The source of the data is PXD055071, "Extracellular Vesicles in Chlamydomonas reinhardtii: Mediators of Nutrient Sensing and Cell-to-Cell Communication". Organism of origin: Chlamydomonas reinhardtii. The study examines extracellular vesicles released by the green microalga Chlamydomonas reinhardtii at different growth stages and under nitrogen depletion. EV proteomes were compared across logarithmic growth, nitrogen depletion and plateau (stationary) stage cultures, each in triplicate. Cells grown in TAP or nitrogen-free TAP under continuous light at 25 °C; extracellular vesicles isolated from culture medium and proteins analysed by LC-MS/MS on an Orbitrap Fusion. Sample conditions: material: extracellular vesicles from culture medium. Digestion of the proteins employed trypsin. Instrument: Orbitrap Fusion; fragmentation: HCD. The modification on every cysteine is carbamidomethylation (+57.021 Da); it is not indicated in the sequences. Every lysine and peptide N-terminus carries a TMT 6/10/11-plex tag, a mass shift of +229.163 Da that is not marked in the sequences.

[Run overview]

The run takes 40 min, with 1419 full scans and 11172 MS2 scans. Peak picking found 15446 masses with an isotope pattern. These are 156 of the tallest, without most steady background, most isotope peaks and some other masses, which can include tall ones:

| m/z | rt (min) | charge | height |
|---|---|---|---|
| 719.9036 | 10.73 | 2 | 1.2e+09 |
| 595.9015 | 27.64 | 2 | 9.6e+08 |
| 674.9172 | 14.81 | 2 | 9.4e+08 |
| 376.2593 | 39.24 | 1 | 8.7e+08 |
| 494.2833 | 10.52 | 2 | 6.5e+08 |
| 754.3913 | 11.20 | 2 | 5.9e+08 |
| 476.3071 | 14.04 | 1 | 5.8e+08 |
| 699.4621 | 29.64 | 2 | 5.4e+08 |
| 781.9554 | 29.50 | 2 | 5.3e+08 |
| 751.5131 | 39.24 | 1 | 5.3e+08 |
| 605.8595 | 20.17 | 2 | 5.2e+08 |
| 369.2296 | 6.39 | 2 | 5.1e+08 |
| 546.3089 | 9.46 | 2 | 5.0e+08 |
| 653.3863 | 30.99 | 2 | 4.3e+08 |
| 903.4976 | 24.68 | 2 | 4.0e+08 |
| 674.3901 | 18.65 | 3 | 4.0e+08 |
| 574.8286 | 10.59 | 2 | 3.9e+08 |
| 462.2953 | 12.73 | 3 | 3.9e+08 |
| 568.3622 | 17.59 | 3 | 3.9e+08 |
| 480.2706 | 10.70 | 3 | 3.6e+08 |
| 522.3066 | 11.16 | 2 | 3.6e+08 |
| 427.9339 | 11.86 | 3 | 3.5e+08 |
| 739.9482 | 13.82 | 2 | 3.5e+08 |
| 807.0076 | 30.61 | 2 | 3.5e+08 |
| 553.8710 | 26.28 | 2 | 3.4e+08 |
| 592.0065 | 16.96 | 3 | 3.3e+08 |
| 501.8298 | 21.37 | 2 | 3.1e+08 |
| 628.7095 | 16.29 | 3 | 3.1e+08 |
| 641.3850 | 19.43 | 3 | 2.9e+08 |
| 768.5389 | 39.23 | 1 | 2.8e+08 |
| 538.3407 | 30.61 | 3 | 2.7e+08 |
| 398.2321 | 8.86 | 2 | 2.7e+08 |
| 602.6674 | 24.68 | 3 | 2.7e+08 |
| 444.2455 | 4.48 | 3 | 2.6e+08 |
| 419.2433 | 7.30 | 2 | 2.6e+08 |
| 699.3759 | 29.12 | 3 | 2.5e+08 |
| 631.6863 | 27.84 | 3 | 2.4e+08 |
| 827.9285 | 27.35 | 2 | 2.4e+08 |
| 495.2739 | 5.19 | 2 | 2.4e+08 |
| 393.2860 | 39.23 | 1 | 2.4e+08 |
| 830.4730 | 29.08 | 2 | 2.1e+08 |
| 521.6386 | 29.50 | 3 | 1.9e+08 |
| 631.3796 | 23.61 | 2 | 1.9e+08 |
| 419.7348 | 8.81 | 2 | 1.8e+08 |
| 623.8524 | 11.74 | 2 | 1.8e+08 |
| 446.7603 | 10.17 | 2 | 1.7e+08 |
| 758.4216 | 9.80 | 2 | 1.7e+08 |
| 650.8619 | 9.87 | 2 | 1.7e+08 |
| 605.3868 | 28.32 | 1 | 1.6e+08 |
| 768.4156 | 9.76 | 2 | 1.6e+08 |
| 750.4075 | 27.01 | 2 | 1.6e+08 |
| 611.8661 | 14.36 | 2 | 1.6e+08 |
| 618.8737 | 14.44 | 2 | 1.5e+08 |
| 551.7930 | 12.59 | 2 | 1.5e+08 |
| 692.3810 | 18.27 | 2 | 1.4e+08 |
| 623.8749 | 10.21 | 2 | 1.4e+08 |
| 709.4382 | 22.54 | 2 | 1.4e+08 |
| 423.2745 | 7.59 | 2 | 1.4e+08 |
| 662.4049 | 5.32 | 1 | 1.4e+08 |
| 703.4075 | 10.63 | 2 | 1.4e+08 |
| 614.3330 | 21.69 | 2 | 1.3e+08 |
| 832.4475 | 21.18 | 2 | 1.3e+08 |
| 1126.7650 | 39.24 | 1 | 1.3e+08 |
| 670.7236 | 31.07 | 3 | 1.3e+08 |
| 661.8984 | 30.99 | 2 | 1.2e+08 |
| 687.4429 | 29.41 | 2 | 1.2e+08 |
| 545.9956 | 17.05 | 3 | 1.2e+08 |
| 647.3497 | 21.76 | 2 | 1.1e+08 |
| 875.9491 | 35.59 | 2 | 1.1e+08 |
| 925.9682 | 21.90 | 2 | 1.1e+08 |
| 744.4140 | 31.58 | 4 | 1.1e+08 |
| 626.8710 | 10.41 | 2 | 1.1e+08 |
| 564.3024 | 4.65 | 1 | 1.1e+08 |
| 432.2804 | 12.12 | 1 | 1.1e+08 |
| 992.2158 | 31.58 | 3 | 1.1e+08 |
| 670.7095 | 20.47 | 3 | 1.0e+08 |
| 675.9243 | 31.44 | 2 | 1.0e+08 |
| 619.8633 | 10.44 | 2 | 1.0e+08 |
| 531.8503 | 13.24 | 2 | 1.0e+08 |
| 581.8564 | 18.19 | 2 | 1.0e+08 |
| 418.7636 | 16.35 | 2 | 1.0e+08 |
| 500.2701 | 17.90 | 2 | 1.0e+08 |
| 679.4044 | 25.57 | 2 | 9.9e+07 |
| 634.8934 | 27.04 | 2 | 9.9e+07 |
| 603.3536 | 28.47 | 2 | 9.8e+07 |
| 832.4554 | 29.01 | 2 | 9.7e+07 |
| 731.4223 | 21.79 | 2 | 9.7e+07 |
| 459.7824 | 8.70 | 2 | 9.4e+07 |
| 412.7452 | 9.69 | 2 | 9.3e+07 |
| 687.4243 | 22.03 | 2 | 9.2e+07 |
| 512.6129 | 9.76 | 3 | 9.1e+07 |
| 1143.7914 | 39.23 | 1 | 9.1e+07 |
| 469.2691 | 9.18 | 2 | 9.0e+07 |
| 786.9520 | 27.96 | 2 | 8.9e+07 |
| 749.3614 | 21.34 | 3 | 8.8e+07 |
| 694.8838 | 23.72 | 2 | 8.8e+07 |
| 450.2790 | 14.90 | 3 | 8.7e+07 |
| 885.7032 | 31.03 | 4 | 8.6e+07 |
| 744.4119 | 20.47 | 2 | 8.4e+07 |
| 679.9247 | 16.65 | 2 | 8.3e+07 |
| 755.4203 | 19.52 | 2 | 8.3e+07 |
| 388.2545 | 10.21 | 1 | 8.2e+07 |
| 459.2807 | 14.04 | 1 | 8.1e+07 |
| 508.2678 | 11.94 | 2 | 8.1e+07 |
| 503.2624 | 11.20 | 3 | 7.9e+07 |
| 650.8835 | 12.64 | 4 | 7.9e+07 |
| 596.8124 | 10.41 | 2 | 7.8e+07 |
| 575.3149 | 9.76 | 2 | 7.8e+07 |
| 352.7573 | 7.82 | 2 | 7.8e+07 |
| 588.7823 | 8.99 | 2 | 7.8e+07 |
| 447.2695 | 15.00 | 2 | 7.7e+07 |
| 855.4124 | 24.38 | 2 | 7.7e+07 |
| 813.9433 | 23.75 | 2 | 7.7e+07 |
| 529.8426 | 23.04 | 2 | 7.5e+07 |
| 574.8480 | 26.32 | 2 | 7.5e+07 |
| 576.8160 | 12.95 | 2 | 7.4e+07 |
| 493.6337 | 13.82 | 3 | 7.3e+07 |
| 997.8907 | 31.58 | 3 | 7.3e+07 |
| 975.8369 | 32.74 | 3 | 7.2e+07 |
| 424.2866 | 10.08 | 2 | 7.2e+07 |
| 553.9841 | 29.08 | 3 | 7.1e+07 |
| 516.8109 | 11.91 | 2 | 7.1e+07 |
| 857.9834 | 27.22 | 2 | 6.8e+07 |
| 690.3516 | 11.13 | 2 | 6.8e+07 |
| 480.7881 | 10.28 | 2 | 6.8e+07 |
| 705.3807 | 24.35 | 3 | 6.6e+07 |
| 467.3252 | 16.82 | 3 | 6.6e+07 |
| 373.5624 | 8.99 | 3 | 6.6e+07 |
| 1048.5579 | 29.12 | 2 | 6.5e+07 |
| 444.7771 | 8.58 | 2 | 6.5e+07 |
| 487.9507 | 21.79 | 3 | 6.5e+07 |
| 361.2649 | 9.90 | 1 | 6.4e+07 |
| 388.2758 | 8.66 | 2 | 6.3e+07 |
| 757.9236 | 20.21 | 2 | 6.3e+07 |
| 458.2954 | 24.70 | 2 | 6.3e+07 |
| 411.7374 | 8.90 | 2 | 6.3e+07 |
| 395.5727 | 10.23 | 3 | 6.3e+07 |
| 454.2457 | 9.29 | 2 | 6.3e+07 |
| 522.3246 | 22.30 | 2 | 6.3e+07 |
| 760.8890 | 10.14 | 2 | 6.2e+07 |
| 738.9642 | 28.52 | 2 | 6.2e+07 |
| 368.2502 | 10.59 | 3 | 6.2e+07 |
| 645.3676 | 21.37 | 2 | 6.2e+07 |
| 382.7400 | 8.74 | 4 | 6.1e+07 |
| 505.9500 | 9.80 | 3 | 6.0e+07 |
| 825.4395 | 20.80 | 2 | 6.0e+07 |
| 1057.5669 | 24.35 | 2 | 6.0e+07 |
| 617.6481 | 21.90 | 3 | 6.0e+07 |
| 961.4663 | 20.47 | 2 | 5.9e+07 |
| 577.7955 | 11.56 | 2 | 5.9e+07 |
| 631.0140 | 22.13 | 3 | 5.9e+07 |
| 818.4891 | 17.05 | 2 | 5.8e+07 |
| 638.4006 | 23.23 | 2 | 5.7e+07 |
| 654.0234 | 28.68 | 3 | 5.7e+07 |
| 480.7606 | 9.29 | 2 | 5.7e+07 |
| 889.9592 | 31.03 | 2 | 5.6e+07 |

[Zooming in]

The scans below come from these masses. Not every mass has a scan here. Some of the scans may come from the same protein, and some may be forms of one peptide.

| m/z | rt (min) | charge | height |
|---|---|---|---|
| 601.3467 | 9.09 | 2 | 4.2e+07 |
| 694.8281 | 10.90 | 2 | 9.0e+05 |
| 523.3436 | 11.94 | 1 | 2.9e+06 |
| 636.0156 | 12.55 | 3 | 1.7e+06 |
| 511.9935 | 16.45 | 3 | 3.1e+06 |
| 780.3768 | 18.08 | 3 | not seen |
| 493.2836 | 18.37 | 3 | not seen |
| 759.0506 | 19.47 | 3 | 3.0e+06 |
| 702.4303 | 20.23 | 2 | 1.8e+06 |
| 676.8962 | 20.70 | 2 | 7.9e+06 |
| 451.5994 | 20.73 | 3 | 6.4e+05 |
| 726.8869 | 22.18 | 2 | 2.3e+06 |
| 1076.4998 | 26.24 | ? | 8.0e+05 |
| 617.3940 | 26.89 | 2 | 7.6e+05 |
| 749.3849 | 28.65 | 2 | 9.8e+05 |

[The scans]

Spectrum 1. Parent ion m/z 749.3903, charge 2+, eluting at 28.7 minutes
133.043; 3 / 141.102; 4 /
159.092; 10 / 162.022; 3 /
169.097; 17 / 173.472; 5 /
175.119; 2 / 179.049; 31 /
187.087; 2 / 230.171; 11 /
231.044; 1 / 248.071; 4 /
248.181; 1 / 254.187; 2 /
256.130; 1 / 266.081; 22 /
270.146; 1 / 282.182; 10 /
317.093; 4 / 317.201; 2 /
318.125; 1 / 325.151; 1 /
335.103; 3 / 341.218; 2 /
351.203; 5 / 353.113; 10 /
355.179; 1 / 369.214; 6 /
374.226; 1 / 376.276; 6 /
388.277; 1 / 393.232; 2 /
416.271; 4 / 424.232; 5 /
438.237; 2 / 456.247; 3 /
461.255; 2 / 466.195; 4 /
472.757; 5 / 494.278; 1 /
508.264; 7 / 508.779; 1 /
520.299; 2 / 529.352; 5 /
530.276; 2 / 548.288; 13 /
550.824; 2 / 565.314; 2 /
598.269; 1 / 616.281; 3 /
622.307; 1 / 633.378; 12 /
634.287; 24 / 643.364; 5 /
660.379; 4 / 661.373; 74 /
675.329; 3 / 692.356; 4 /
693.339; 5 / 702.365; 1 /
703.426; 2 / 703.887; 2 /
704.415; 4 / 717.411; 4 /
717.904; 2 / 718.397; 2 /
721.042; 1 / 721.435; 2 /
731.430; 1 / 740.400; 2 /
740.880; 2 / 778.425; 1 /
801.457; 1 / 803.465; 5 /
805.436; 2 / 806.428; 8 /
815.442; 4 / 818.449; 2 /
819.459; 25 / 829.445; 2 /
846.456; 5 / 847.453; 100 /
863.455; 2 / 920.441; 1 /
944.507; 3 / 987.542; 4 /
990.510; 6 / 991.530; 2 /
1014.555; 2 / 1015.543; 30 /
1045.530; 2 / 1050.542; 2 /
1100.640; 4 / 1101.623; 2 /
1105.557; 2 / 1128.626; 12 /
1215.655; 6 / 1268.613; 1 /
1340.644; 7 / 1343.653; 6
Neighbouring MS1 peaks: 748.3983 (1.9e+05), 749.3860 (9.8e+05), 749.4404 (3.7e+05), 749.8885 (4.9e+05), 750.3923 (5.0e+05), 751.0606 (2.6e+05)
Top candidate: YDNALPFLCR
Estimated confidence: 90%
Protein: C-type lectin domain-containing protein (CHLRE_01g024650v5, A0A2K3E6A5)
What each peak is:
ion	m/z
imm(C(cam))	133.04
y1	175.12
whole tag	230.17
y2-NH3	318.13
b1	393.23
b2	508.26
b3	622.31
b4-H2O	675.33
y5	692.36
b4	693.34
precursor-NH3^2+	740.88
a5	778.43
y6	805.44
b5	806.43
y8	990.51
b7	1050.54
y9	1105.56

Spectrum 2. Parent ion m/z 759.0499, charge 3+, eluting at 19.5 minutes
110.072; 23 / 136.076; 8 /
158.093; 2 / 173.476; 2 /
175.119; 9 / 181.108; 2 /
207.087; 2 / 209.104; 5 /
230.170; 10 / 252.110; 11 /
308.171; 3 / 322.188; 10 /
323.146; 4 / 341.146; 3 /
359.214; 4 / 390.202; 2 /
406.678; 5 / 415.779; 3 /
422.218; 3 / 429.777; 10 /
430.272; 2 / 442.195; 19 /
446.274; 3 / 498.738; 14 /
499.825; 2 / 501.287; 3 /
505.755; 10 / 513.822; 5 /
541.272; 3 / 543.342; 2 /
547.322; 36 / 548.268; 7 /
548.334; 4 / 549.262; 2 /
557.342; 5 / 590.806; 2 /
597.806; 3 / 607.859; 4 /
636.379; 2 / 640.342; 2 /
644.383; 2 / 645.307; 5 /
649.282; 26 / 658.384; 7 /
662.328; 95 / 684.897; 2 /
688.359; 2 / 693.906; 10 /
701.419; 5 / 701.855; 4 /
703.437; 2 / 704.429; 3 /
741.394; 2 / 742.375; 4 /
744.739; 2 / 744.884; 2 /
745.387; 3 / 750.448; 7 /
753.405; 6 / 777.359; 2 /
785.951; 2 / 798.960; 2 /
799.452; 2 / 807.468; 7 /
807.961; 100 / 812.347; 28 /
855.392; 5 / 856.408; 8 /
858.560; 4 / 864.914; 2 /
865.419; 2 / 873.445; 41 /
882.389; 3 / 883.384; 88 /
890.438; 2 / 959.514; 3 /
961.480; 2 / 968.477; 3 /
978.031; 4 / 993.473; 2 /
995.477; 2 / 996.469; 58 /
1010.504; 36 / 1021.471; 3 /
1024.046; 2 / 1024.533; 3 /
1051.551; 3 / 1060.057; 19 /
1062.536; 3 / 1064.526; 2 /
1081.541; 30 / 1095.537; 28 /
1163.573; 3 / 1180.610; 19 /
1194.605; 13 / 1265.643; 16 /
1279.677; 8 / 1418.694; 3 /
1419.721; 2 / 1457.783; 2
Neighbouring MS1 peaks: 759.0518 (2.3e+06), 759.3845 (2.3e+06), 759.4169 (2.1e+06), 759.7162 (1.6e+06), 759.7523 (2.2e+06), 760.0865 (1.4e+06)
Top candidate: CSGDYAIVVAHNPDTGITR
Estimated confidence: 99%
Protein: Uncharacterized protein (CHLRE_12g535851v5, A0A2K3D552)
What each peak is:
ion	m/z
imm(H)	110.07
imm(Y)	136.08
y1-NH3	158.09
y1	175.12
internal-AH-CO	181.11
internal-AH	209.10
whole tag	230.17
internal-HN	252.11
internal-VAH	308.17
internal-AHN	323.15
b1	390.20
internal-VAHN	422.22
y4	446.27
y9^2+	505.76
y10^2+	541.27
y5	547.32
y11^2+	590.81
y12^2+	640.34
b4	649.28
b11^2+	701.86
y7-H2O	741.39
y7-NH3	742.38
b5	812.35
a6	855.39
b14^2+	864.91
b14^2+ isotope	865.42
y8	873.45
b6	883.38
a7	968.48
y9-NH3	993.47
b7	996.47
y9	1010.50
y10	1081.54
b8	1095.54
y11-NH3	1163.57
y11	1180.61
b9	1194.61
b10	1265.64
y12	1279.68

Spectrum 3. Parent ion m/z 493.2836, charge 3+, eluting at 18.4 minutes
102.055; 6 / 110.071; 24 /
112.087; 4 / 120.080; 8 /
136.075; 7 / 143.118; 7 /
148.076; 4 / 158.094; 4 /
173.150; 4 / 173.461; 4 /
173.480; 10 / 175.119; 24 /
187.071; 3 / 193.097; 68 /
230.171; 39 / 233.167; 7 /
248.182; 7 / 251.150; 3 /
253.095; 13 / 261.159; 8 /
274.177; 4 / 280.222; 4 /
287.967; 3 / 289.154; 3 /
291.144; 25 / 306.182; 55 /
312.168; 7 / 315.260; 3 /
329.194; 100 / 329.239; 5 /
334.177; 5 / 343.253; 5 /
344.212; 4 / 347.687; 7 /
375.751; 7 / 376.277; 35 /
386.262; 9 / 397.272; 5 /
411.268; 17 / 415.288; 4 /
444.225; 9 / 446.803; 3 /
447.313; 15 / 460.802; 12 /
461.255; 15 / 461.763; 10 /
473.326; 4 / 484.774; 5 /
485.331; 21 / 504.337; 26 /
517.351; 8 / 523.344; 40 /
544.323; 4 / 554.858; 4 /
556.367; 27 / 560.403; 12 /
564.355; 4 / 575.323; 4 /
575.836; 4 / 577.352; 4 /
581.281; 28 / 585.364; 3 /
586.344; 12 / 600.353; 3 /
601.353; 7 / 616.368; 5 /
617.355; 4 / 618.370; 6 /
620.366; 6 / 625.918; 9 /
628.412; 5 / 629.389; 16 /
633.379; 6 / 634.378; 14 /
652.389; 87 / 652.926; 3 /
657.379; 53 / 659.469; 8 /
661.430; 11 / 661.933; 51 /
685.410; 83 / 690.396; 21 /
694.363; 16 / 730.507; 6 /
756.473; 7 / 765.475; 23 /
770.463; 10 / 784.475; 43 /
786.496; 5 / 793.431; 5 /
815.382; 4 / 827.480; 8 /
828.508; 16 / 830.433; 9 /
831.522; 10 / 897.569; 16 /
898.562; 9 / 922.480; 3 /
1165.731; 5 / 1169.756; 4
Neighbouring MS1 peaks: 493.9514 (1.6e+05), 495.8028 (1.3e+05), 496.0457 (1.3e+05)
Top candidate: GVVAEVIHDPGR
Estimated confidence: 98%
Protein: Uncharacterized protein (CHLRE_12g535851v5, A0A2K3D552)
What each peak is:
ion	m/z
imm(E)	102.06
imm(H)	110.07
imm(R-NH3)	112.09
y1-NH3	158.09
y1	175.12
whole tag	230.17
y5^2+	291.14
y3-NH3	312.17
y3	329.19
y6^2+	347.69
b2	386.26
y4	444.23
b3	485.33
b4	556.37
b9^2+	575.32
y5	581.28
b5	685.41
y6	694.36
b6	784.48
y7	793.43
b7	897.57
y8	922.48

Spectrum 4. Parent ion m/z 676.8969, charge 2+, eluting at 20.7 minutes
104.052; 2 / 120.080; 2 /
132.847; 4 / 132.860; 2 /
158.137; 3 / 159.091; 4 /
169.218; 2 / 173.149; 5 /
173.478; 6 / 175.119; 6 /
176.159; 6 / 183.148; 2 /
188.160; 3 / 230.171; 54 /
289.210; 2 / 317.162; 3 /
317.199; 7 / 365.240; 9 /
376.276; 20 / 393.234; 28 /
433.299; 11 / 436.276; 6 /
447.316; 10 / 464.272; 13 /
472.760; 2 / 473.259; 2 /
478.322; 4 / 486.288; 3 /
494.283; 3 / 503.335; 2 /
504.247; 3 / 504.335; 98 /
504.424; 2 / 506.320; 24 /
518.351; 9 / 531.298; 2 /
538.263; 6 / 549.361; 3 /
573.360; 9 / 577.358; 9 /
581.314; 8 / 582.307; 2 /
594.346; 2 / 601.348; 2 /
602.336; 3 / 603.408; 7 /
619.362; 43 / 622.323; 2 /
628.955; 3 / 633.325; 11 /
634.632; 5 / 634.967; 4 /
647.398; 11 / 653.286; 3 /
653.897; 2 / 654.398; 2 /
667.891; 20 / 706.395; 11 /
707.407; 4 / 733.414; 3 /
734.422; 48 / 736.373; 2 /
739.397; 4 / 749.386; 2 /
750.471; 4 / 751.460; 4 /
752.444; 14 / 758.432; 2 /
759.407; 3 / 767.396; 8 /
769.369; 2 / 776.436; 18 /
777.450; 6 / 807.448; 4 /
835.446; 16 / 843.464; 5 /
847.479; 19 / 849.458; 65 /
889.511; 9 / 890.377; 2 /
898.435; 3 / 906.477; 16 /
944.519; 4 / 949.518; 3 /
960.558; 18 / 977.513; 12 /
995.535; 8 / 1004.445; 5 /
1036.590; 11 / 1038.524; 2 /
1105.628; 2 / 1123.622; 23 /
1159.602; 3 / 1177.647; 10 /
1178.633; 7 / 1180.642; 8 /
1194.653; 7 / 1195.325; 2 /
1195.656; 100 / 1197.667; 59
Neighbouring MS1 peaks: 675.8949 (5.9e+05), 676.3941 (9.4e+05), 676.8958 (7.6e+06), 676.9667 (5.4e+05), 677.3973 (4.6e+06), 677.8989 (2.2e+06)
Top candidate: SFIEEAAK
Estimated confidence: 99%
Protein: Uncharacterized protein (CHLRE_16g692751v5, A8JBH7)
What each peak is:
ion	m/z
imm(F)	120.08
whole tag	230.17
a1	289.21
b1	317.20
y1	376.28
a2	436.28
y2	447.32
b2	464.27
y3	518.35
a3	549.36
b3	577.36
y4	647.40
precursor-H2O^2+	667.89
b4	706.40
y5-H2O	758.43
y5-NH3	759.41
y5	776.44
a5	807.45
b5	835.45
y6	889.51
b6	906.48
a7	949.52
b7	977.51
y7	1036.59

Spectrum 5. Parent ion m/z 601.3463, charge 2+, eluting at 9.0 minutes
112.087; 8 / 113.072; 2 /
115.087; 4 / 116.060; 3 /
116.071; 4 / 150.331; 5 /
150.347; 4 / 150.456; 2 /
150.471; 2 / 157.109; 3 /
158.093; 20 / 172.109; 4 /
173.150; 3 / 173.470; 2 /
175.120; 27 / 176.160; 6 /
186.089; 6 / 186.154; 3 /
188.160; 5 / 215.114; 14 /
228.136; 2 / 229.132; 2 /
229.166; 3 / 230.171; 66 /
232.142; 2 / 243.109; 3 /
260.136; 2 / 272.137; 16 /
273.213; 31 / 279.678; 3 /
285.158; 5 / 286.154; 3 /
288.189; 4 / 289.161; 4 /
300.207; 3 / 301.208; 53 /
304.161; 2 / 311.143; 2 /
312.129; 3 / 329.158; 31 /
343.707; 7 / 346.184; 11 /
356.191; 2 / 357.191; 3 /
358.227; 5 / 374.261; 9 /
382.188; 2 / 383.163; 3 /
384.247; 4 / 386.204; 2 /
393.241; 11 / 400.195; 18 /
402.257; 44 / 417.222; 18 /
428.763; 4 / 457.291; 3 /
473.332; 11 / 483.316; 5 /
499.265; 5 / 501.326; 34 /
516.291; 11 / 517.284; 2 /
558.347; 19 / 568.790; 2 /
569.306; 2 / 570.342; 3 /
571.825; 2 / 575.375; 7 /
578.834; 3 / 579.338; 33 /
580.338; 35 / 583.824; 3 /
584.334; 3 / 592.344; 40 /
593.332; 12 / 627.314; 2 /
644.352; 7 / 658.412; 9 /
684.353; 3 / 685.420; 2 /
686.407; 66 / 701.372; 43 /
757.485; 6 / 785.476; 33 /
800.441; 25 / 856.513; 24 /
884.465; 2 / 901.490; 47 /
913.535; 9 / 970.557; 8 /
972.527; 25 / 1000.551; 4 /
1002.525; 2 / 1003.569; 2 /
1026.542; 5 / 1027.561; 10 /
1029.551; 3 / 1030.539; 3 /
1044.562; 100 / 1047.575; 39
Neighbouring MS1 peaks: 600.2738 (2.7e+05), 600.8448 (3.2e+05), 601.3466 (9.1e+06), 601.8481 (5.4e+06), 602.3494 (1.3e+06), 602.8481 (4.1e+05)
Top candidate: ATVGQVAGGGR
Estimated confidence: 99%
Protein: Uncharacterized protein (CHLRE_12g535851v5, A0A2K3D552)
What each peak is:
ion	m/z
imm(R-NH3)	112.09
y1-H2O	157.11
y1-NH3	158.09
y1	175.12
internal-GQ	186.09
y2-NH3	215.11
internal-QV	228.14
whole tag	230.17
y2	232.14
internal-AGGG	243.11
y3-NH3	272.14
a1	273.21
internal-VGQ	285.16
y3	289.16
b1	301.21
y4-NH3	329.16
y4	346.18
a2	374.26
b2-H2O	384.25
internal-TVGQ	386.20
y5-NH3	400.20
b2	402.26
y5	417.22
a3	473.33
b3-H2O	483.32
y6-NH3	499.27
b3	501.33
y6	516.29
b4	558.35
precursor-H2O^2+	592.34
y7	644.35
a5	658.41
b5	686.41
y8	701.37
a6	757.49
b6	785.48
y9	800.44
b7	856.51
y10-NH3	884.47
y10	901.49
b8	913.54
b9	970.56

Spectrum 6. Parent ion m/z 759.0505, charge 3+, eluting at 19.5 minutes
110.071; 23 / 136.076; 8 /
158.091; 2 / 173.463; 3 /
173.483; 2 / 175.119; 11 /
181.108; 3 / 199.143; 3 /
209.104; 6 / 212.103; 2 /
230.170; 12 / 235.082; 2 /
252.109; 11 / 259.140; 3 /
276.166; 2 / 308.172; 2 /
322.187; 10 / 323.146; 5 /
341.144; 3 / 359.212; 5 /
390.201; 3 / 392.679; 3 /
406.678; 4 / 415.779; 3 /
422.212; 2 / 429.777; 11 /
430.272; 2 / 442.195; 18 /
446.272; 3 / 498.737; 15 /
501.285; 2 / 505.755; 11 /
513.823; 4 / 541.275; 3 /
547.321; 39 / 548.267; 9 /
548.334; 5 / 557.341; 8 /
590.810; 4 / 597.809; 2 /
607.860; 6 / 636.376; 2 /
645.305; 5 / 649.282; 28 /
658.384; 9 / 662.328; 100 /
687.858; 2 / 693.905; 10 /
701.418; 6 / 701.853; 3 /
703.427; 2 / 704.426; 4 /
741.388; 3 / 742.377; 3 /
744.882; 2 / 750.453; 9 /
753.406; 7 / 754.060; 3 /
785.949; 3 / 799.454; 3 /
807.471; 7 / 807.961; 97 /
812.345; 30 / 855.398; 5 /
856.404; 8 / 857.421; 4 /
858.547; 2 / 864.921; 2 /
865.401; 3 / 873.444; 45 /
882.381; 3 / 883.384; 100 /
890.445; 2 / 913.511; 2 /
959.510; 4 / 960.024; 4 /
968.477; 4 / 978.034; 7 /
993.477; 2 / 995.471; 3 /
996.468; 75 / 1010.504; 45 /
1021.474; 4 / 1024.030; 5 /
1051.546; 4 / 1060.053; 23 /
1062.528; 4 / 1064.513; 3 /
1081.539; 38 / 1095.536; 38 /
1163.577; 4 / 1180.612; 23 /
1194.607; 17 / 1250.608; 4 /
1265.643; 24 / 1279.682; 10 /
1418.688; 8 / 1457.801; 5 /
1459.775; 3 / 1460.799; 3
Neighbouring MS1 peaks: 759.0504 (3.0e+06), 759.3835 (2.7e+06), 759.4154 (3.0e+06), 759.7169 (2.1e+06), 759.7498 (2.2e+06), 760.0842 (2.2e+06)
The same precursor as scan 2 and at about the same time. The peaks in common include scan 2's y8, y9, y9^2+, y10, y10^2+, y11, y11^2+ and y12.
Top candidate: CSGDYAIVVAHNPDTGITR
Estimated confidence: 99%
Protein: Uncharacterized protein (CHLRE_12g535851v5, A0A2K3D552)
What each peak is:
ion	m/z
imm(H)	110.07
imm(Y)	136.08
y1-NH3	158.09
y1	175.12
internal-AH-CO	181.11
internal-VV	199.14
internal-AH	209.10
internal-NP	212.10
whole tag	230.17
internal-HN	252.11
y2-NH3	259.14
y2	276.17
internal-VAH	308.17
internal-AHN	323.15
b1	390.20
internal-VAHN	422.21
y4	446.27
y9^2+	505.76
y10^2+	541.28
y5	547.32
y11^2+	590.81
b4	649.28
b11^2+	701.85
y7-H2O	741.39
y7-NH3	742.38
b5	812.35
b14^2+	864.92
y8	873.44
b6	883.38
a7	968.48
y9-NH3	993.48
b7	996.47
y9	1010.50
y10-NH3	1064.51
y10	1081.54
b8	1095.54
y11-NH3	1163.58
y11	1180.61
b9	1194.61
b10	1265.64
y12	1279.68

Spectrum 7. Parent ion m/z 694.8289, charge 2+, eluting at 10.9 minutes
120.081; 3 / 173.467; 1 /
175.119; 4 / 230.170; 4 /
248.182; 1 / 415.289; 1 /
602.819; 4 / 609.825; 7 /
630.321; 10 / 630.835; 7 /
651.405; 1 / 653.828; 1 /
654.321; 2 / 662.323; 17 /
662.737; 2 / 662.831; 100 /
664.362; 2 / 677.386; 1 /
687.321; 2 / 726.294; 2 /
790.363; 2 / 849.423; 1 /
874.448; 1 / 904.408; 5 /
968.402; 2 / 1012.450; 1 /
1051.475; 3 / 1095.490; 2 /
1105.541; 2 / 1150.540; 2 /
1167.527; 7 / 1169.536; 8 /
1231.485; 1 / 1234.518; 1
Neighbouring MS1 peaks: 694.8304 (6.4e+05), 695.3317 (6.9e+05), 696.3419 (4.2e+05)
Top candidate: M(+15.99)M(+31.99)ADQNFVR
Estimated confidence: 40%
Protein: Calcium-transporting ATPase (CHLRE_09g388850v5, A0A2K3DDM4), if the peptide is right
What each peak is:
ion	m/z
imm(F)	120.08
y1	175.12
whole tag	230.17
precursor-CH4SO^2+	662.83
b4	726.29
b5-CH4SO	790.36
y7	849.42
b6-CH4SO	904.41
b6	968.40
y8	1012.45
b7-CH4SO	1051.48
b8-CH4SO	1150.54

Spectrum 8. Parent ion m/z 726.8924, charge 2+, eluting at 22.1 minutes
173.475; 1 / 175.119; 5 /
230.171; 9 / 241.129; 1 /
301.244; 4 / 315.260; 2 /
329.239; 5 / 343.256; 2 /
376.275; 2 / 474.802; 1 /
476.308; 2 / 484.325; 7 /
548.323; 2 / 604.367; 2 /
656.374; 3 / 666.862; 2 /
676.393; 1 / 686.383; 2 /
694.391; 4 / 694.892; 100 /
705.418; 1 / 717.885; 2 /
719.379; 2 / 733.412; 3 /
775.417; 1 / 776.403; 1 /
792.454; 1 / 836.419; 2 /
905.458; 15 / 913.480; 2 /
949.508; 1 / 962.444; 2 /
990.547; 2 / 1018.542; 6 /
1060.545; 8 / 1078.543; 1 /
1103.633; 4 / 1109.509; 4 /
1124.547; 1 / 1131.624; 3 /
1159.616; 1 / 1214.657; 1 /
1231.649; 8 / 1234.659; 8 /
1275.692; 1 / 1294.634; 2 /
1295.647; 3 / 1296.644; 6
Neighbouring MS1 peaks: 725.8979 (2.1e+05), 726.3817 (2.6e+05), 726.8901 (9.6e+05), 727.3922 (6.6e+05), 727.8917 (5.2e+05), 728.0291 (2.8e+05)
Top candidate: VFQEGDIIM(+15.99)R
Estimated confidence: 99%
Protein: Uncharacterized protein (CHLRE_10g428650v5, A0A2K3D9N8)
What each peak is:
ion	m/z
y1	175.12
whole tag	230.17
a1	301.24
b1	329.24
b2	476.31
y4-CH4SO	484.33
y4	548.32
b3	604.37
y6-CH4SO	656.37
precursor-CH4SO^2+	694.89
a4	705.42
precursor-H2O^2+	717.89
b4	733.41
b6	905.46
y8-CH4SO	913.48
a7	990.55
b7	1018.54
y9-CH4SO	1060.55
a8	1103.63
y9	1124.55
b8	1131.62
b9-CH4SO	1214.66

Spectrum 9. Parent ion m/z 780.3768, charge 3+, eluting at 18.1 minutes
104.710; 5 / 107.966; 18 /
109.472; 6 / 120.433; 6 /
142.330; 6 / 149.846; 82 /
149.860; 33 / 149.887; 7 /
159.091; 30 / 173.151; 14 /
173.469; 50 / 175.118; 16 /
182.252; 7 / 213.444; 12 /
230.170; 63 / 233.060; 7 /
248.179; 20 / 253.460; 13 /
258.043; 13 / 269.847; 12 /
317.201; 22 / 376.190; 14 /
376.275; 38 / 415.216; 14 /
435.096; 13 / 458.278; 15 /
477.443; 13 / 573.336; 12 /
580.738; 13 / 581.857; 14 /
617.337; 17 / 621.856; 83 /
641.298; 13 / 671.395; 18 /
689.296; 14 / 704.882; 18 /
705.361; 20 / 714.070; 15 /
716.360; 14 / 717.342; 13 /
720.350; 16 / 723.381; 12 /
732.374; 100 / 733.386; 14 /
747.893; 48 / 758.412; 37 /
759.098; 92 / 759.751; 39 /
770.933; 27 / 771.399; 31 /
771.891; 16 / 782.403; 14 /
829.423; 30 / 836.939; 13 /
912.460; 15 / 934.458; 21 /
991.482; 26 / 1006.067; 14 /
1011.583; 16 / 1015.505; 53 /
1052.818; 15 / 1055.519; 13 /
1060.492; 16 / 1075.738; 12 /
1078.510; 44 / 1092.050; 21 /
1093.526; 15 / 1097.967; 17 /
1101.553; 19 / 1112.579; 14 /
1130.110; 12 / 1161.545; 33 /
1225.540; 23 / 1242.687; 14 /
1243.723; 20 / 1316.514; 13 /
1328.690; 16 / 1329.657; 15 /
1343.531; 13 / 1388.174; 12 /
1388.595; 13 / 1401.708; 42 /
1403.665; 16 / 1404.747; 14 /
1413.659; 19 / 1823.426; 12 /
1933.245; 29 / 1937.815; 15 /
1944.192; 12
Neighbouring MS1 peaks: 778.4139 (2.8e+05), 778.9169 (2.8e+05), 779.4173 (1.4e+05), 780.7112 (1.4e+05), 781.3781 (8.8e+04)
Top candidate: NTTADPWVM(+15.99)SGTQVTEGSGR
Estimated confidence: 99%
Protein: Calcium-transporting ATPase (CHLRE_09g388850v5, A0A2K3DDM4)
What each peak is:
ion	m/z
imm(W)	159.09
y1	175.12
whole tag	230.17
y4	376.19
b4	617.34
y7	705.36
b5	732.37
b6	829.42
y9	934.46
y10	991.48
b7	1015.51
y11-H2O	1060.49
y11	1078.51
y12-CH4SO	1161.55
y12	1225.54

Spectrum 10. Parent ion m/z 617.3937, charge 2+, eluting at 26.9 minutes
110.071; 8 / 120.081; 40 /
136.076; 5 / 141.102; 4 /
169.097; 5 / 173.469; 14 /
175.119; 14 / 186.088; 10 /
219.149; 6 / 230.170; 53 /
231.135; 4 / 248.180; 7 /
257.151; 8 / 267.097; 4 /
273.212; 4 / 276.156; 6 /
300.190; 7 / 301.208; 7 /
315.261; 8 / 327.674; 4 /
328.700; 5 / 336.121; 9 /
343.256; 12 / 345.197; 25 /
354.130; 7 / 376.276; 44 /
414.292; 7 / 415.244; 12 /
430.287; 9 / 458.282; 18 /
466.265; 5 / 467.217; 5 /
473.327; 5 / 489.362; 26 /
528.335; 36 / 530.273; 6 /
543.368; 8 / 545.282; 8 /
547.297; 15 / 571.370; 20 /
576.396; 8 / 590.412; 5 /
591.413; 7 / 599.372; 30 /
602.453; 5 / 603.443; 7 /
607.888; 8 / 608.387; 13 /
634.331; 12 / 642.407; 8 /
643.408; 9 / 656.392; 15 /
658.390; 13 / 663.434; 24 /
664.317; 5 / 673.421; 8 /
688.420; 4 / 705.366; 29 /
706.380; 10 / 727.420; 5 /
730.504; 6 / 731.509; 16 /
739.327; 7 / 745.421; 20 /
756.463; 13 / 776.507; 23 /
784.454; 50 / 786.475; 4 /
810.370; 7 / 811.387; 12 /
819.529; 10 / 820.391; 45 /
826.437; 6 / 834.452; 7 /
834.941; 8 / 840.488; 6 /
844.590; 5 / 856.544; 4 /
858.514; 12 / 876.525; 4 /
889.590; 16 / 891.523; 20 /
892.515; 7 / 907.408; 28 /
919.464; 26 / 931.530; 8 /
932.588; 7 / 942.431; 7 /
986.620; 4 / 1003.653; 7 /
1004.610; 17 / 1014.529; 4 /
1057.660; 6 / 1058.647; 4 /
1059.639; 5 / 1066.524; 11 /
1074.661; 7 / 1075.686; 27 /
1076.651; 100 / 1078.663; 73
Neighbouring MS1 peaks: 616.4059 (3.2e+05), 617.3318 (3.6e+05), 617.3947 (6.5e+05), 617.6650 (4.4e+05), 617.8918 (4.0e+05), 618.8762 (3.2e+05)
Top candidate: DILSSLK
Estimated confidence: 85%
Protein: Dynein regulatory complex protein 1 (DRC1, P0DL09)
What each peak is:
ion	m/z
whole tag	230.17
b1	345.20
y1	376.28
a2	430.29
b2	458.28
y2	489.36
a3	543.37
b3	571.37
y3	576.40
precursor-H2O^2+	608.39
b4	658.39
y4	663.43
b5-H2O	727.42
b5	745.42
y5	776.51
b6-H2O	840.49
b6	858.51
y6	889.59

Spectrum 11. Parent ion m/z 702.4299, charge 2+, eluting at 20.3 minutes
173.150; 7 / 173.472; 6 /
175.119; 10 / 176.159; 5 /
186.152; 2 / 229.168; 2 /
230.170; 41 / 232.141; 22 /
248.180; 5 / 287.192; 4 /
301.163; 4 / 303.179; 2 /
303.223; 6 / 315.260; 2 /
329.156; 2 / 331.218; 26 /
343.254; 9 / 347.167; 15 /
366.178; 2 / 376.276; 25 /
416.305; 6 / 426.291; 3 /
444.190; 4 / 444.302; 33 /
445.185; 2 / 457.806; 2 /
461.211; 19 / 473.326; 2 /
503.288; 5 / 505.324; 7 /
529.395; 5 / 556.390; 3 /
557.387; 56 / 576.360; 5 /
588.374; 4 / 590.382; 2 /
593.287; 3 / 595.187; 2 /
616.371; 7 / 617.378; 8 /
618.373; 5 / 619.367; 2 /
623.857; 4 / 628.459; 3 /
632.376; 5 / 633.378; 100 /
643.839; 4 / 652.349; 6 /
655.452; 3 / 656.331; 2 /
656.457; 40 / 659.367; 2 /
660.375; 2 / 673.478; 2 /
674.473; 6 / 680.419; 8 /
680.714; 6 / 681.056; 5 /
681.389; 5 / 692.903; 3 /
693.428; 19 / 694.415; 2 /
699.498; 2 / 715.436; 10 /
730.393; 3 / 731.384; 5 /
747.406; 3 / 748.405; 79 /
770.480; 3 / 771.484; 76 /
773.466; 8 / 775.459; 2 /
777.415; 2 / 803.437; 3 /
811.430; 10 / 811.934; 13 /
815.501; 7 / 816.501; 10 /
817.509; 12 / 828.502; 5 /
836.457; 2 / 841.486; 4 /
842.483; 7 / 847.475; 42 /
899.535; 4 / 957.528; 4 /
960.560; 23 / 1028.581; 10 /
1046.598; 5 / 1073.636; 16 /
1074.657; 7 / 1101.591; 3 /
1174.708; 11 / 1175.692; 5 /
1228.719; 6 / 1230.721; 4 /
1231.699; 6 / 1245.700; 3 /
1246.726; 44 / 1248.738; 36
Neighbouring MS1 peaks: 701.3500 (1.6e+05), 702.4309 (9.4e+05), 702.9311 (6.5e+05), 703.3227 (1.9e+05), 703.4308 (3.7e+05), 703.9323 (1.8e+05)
Top candidate: TLLVN(+0.98)GAEK
Estimated confidence: 99%
Protein: Pherophorin domain-containing protein (CHLRE_02g081700v5, A0A2K3E0K4)
What each peak is:
ion	m/z
whole tag	230.17
a1	303.22
b1	331.22
y1	376.28
a2	416.31
b2-H2O	426.29
b2	444.30
y2	505.32
a3	529.40
b3	557.39
y3	576.36
a4	628.46
y4	633.38
b4	656.46
precursor-H2O^2+	693.43
y5-H2O	730.39
y5-NH3	731.38
y5	748.41
b5	771.48
b6	828.50
y6	847.48
b7	899.54
y7	960.56
b8	1028.58
y8	1073.64

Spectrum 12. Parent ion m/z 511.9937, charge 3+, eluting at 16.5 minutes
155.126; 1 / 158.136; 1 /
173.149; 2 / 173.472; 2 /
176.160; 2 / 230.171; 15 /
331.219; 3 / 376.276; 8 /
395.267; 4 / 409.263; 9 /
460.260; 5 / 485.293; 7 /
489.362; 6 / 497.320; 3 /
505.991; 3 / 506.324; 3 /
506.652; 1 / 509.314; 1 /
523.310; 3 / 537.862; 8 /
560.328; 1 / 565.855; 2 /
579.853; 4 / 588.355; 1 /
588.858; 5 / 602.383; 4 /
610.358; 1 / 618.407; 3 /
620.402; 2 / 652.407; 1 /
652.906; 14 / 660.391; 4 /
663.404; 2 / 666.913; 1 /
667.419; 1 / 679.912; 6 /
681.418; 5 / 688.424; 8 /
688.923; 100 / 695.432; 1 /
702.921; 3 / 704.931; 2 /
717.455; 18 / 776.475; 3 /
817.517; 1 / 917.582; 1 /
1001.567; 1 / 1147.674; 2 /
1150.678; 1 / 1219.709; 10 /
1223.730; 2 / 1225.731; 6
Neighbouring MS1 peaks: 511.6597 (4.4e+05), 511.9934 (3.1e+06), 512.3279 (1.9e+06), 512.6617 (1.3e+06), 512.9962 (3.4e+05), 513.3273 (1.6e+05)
Top candidate: TEKPMLK
Estimated confidence: 99%
Protein: Uncharacterized protein (CHLRE_12g535851v5, A0A2K3D552)
What each peak is:
ion	m/z
whole tag	230.17
b1	331.22
y1	376.28
b3^2+	409.26
b2	460.26
y2	489.36
precursor-H2O^3+	505.99
precursor-H2O^3+ isotope	506.32
b5^2+	523.31
y5^2+	537.86
b6^2+	579.85
y6^2+	602.38
y3	620.40
y4	717.46
b3	817.52

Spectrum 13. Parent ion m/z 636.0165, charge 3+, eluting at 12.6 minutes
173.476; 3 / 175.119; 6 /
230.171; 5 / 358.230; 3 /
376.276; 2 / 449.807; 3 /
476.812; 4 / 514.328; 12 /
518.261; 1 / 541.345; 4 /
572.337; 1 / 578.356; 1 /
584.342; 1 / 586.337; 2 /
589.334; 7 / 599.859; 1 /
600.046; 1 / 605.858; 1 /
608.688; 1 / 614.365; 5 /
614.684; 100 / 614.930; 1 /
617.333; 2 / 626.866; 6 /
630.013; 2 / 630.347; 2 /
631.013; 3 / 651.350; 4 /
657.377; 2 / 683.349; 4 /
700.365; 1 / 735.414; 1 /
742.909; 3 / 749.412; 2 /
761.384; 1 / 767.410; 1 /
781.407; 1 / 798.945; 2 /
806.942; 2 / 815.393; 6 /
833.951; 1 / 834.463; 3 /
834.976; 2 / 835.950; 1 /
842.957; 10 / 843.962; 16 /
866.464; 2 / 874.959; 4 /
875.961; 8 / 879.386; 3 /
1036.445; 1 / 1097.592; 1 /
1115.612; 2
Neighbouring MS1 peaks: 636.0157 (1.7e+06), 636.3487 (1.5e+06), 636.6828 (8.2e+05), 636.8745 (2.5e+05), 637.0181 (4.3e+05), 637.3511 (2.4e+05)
Top candidate: QCVM(+15.99)DEKPVVAR
Estimated confidence: 99%
Protein: Right handed beta helix domain-containing protein (CHLRE_17g731500v5, A0A2K3CR08)
What each peak is:
ion	m/z
y1	175.12
whole tag	230.17
b1	358.23
y6^2+	449.81
y7^2+	514.33
b2	518.26
y5	541.35
a3	589.33
precursor-CH4SO^3+	614.68
b3	617.33
precursor-H2O^3+	630.01
precursor-NH3^3+	630.35
b7^2+	683.35
b4-CH4SO	700.37
b9^2+	781.41
b5-CH4SO	815.39
b11^2+	866.46
b5	879.39

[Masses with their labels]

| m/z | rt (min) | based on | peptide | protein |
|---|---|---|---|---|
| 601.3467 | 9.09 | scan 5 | ATVGQVAGGGR | Uncharacterized protein (A0A2K3D552) |
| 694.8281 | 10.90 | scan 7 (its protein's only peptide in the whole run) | M(+15.99)M(+31.99)ADQNFVR (only a guess) | Calcium-transporting ATPase (A0A2K3DDM4), if the peptide is right (rests on one peptide) |
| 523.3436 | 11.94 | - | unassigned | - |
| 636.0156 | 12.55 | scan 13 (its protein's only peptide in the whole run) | QCVM(+15.99)DEKPVVAR | Right handed beta helix domain-containing protein (A0A2K3CR08) (rests on one peptide) |
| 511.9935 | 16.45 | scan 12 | TEKPMLK | Uncharacterized protein (A0A2K3D552) |
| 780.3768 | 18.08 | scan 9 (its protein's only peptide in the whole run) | NTTADPWVM(+15.99)SGTQVTEGSGR | Calcium-transporting ATPase (A0A2K3DDM4) (rests on one peptide) |
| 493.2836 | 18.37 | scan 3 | GVVAEVIHDPGR | Uncharacterized protein (A0A2K3D552) |
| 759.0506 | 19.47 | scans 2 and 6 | CSGDYAIVVAHNPDTGITR | Uncharacterized protein (A0A2K3D552) |
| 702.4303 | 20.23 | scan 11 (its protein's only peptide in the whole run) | TLLVN(+0.98)GAEK | Pherophorin domain-containing protein (A0A2K3E0K4) (rests on one peptide) |
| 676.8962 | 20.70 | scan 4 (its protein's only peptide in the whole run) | SFIEEAAK | Uncharacterized protein (A8JBH7) (rests on one peptide) |
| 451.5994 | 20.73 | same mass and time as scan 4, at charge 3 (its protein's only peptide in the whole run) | SFIEEAAK | Uncharacterized protein (A8JBH7) (rests on one peptide) |
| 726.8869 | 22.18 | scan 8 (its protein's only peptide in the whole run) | VFQEGDIIM(+15.99)R | Uncharacterized protein (A0A2K3D9N8) (rests on one peptide) |
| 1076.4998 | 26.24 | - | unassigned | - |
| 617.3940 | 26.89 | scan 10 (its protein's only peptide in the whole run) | DILSSLK | DRC1 (rests on one peptide) |
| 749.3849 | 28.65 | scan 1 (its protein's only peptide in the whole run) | YDNALPFLCR | C-type lectin domain-containing protein (A0A2K3E6A5) (rests on one peptide) |

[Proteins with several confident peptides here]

- Scans 2, 3, 5, 6 and 12: 4 peptides of Uncharacterized protein (CHLRE_12g535851v5, A0A2K3D552). These scans cover residues 71-82, 157-175 and 192-209 of its 287 residues.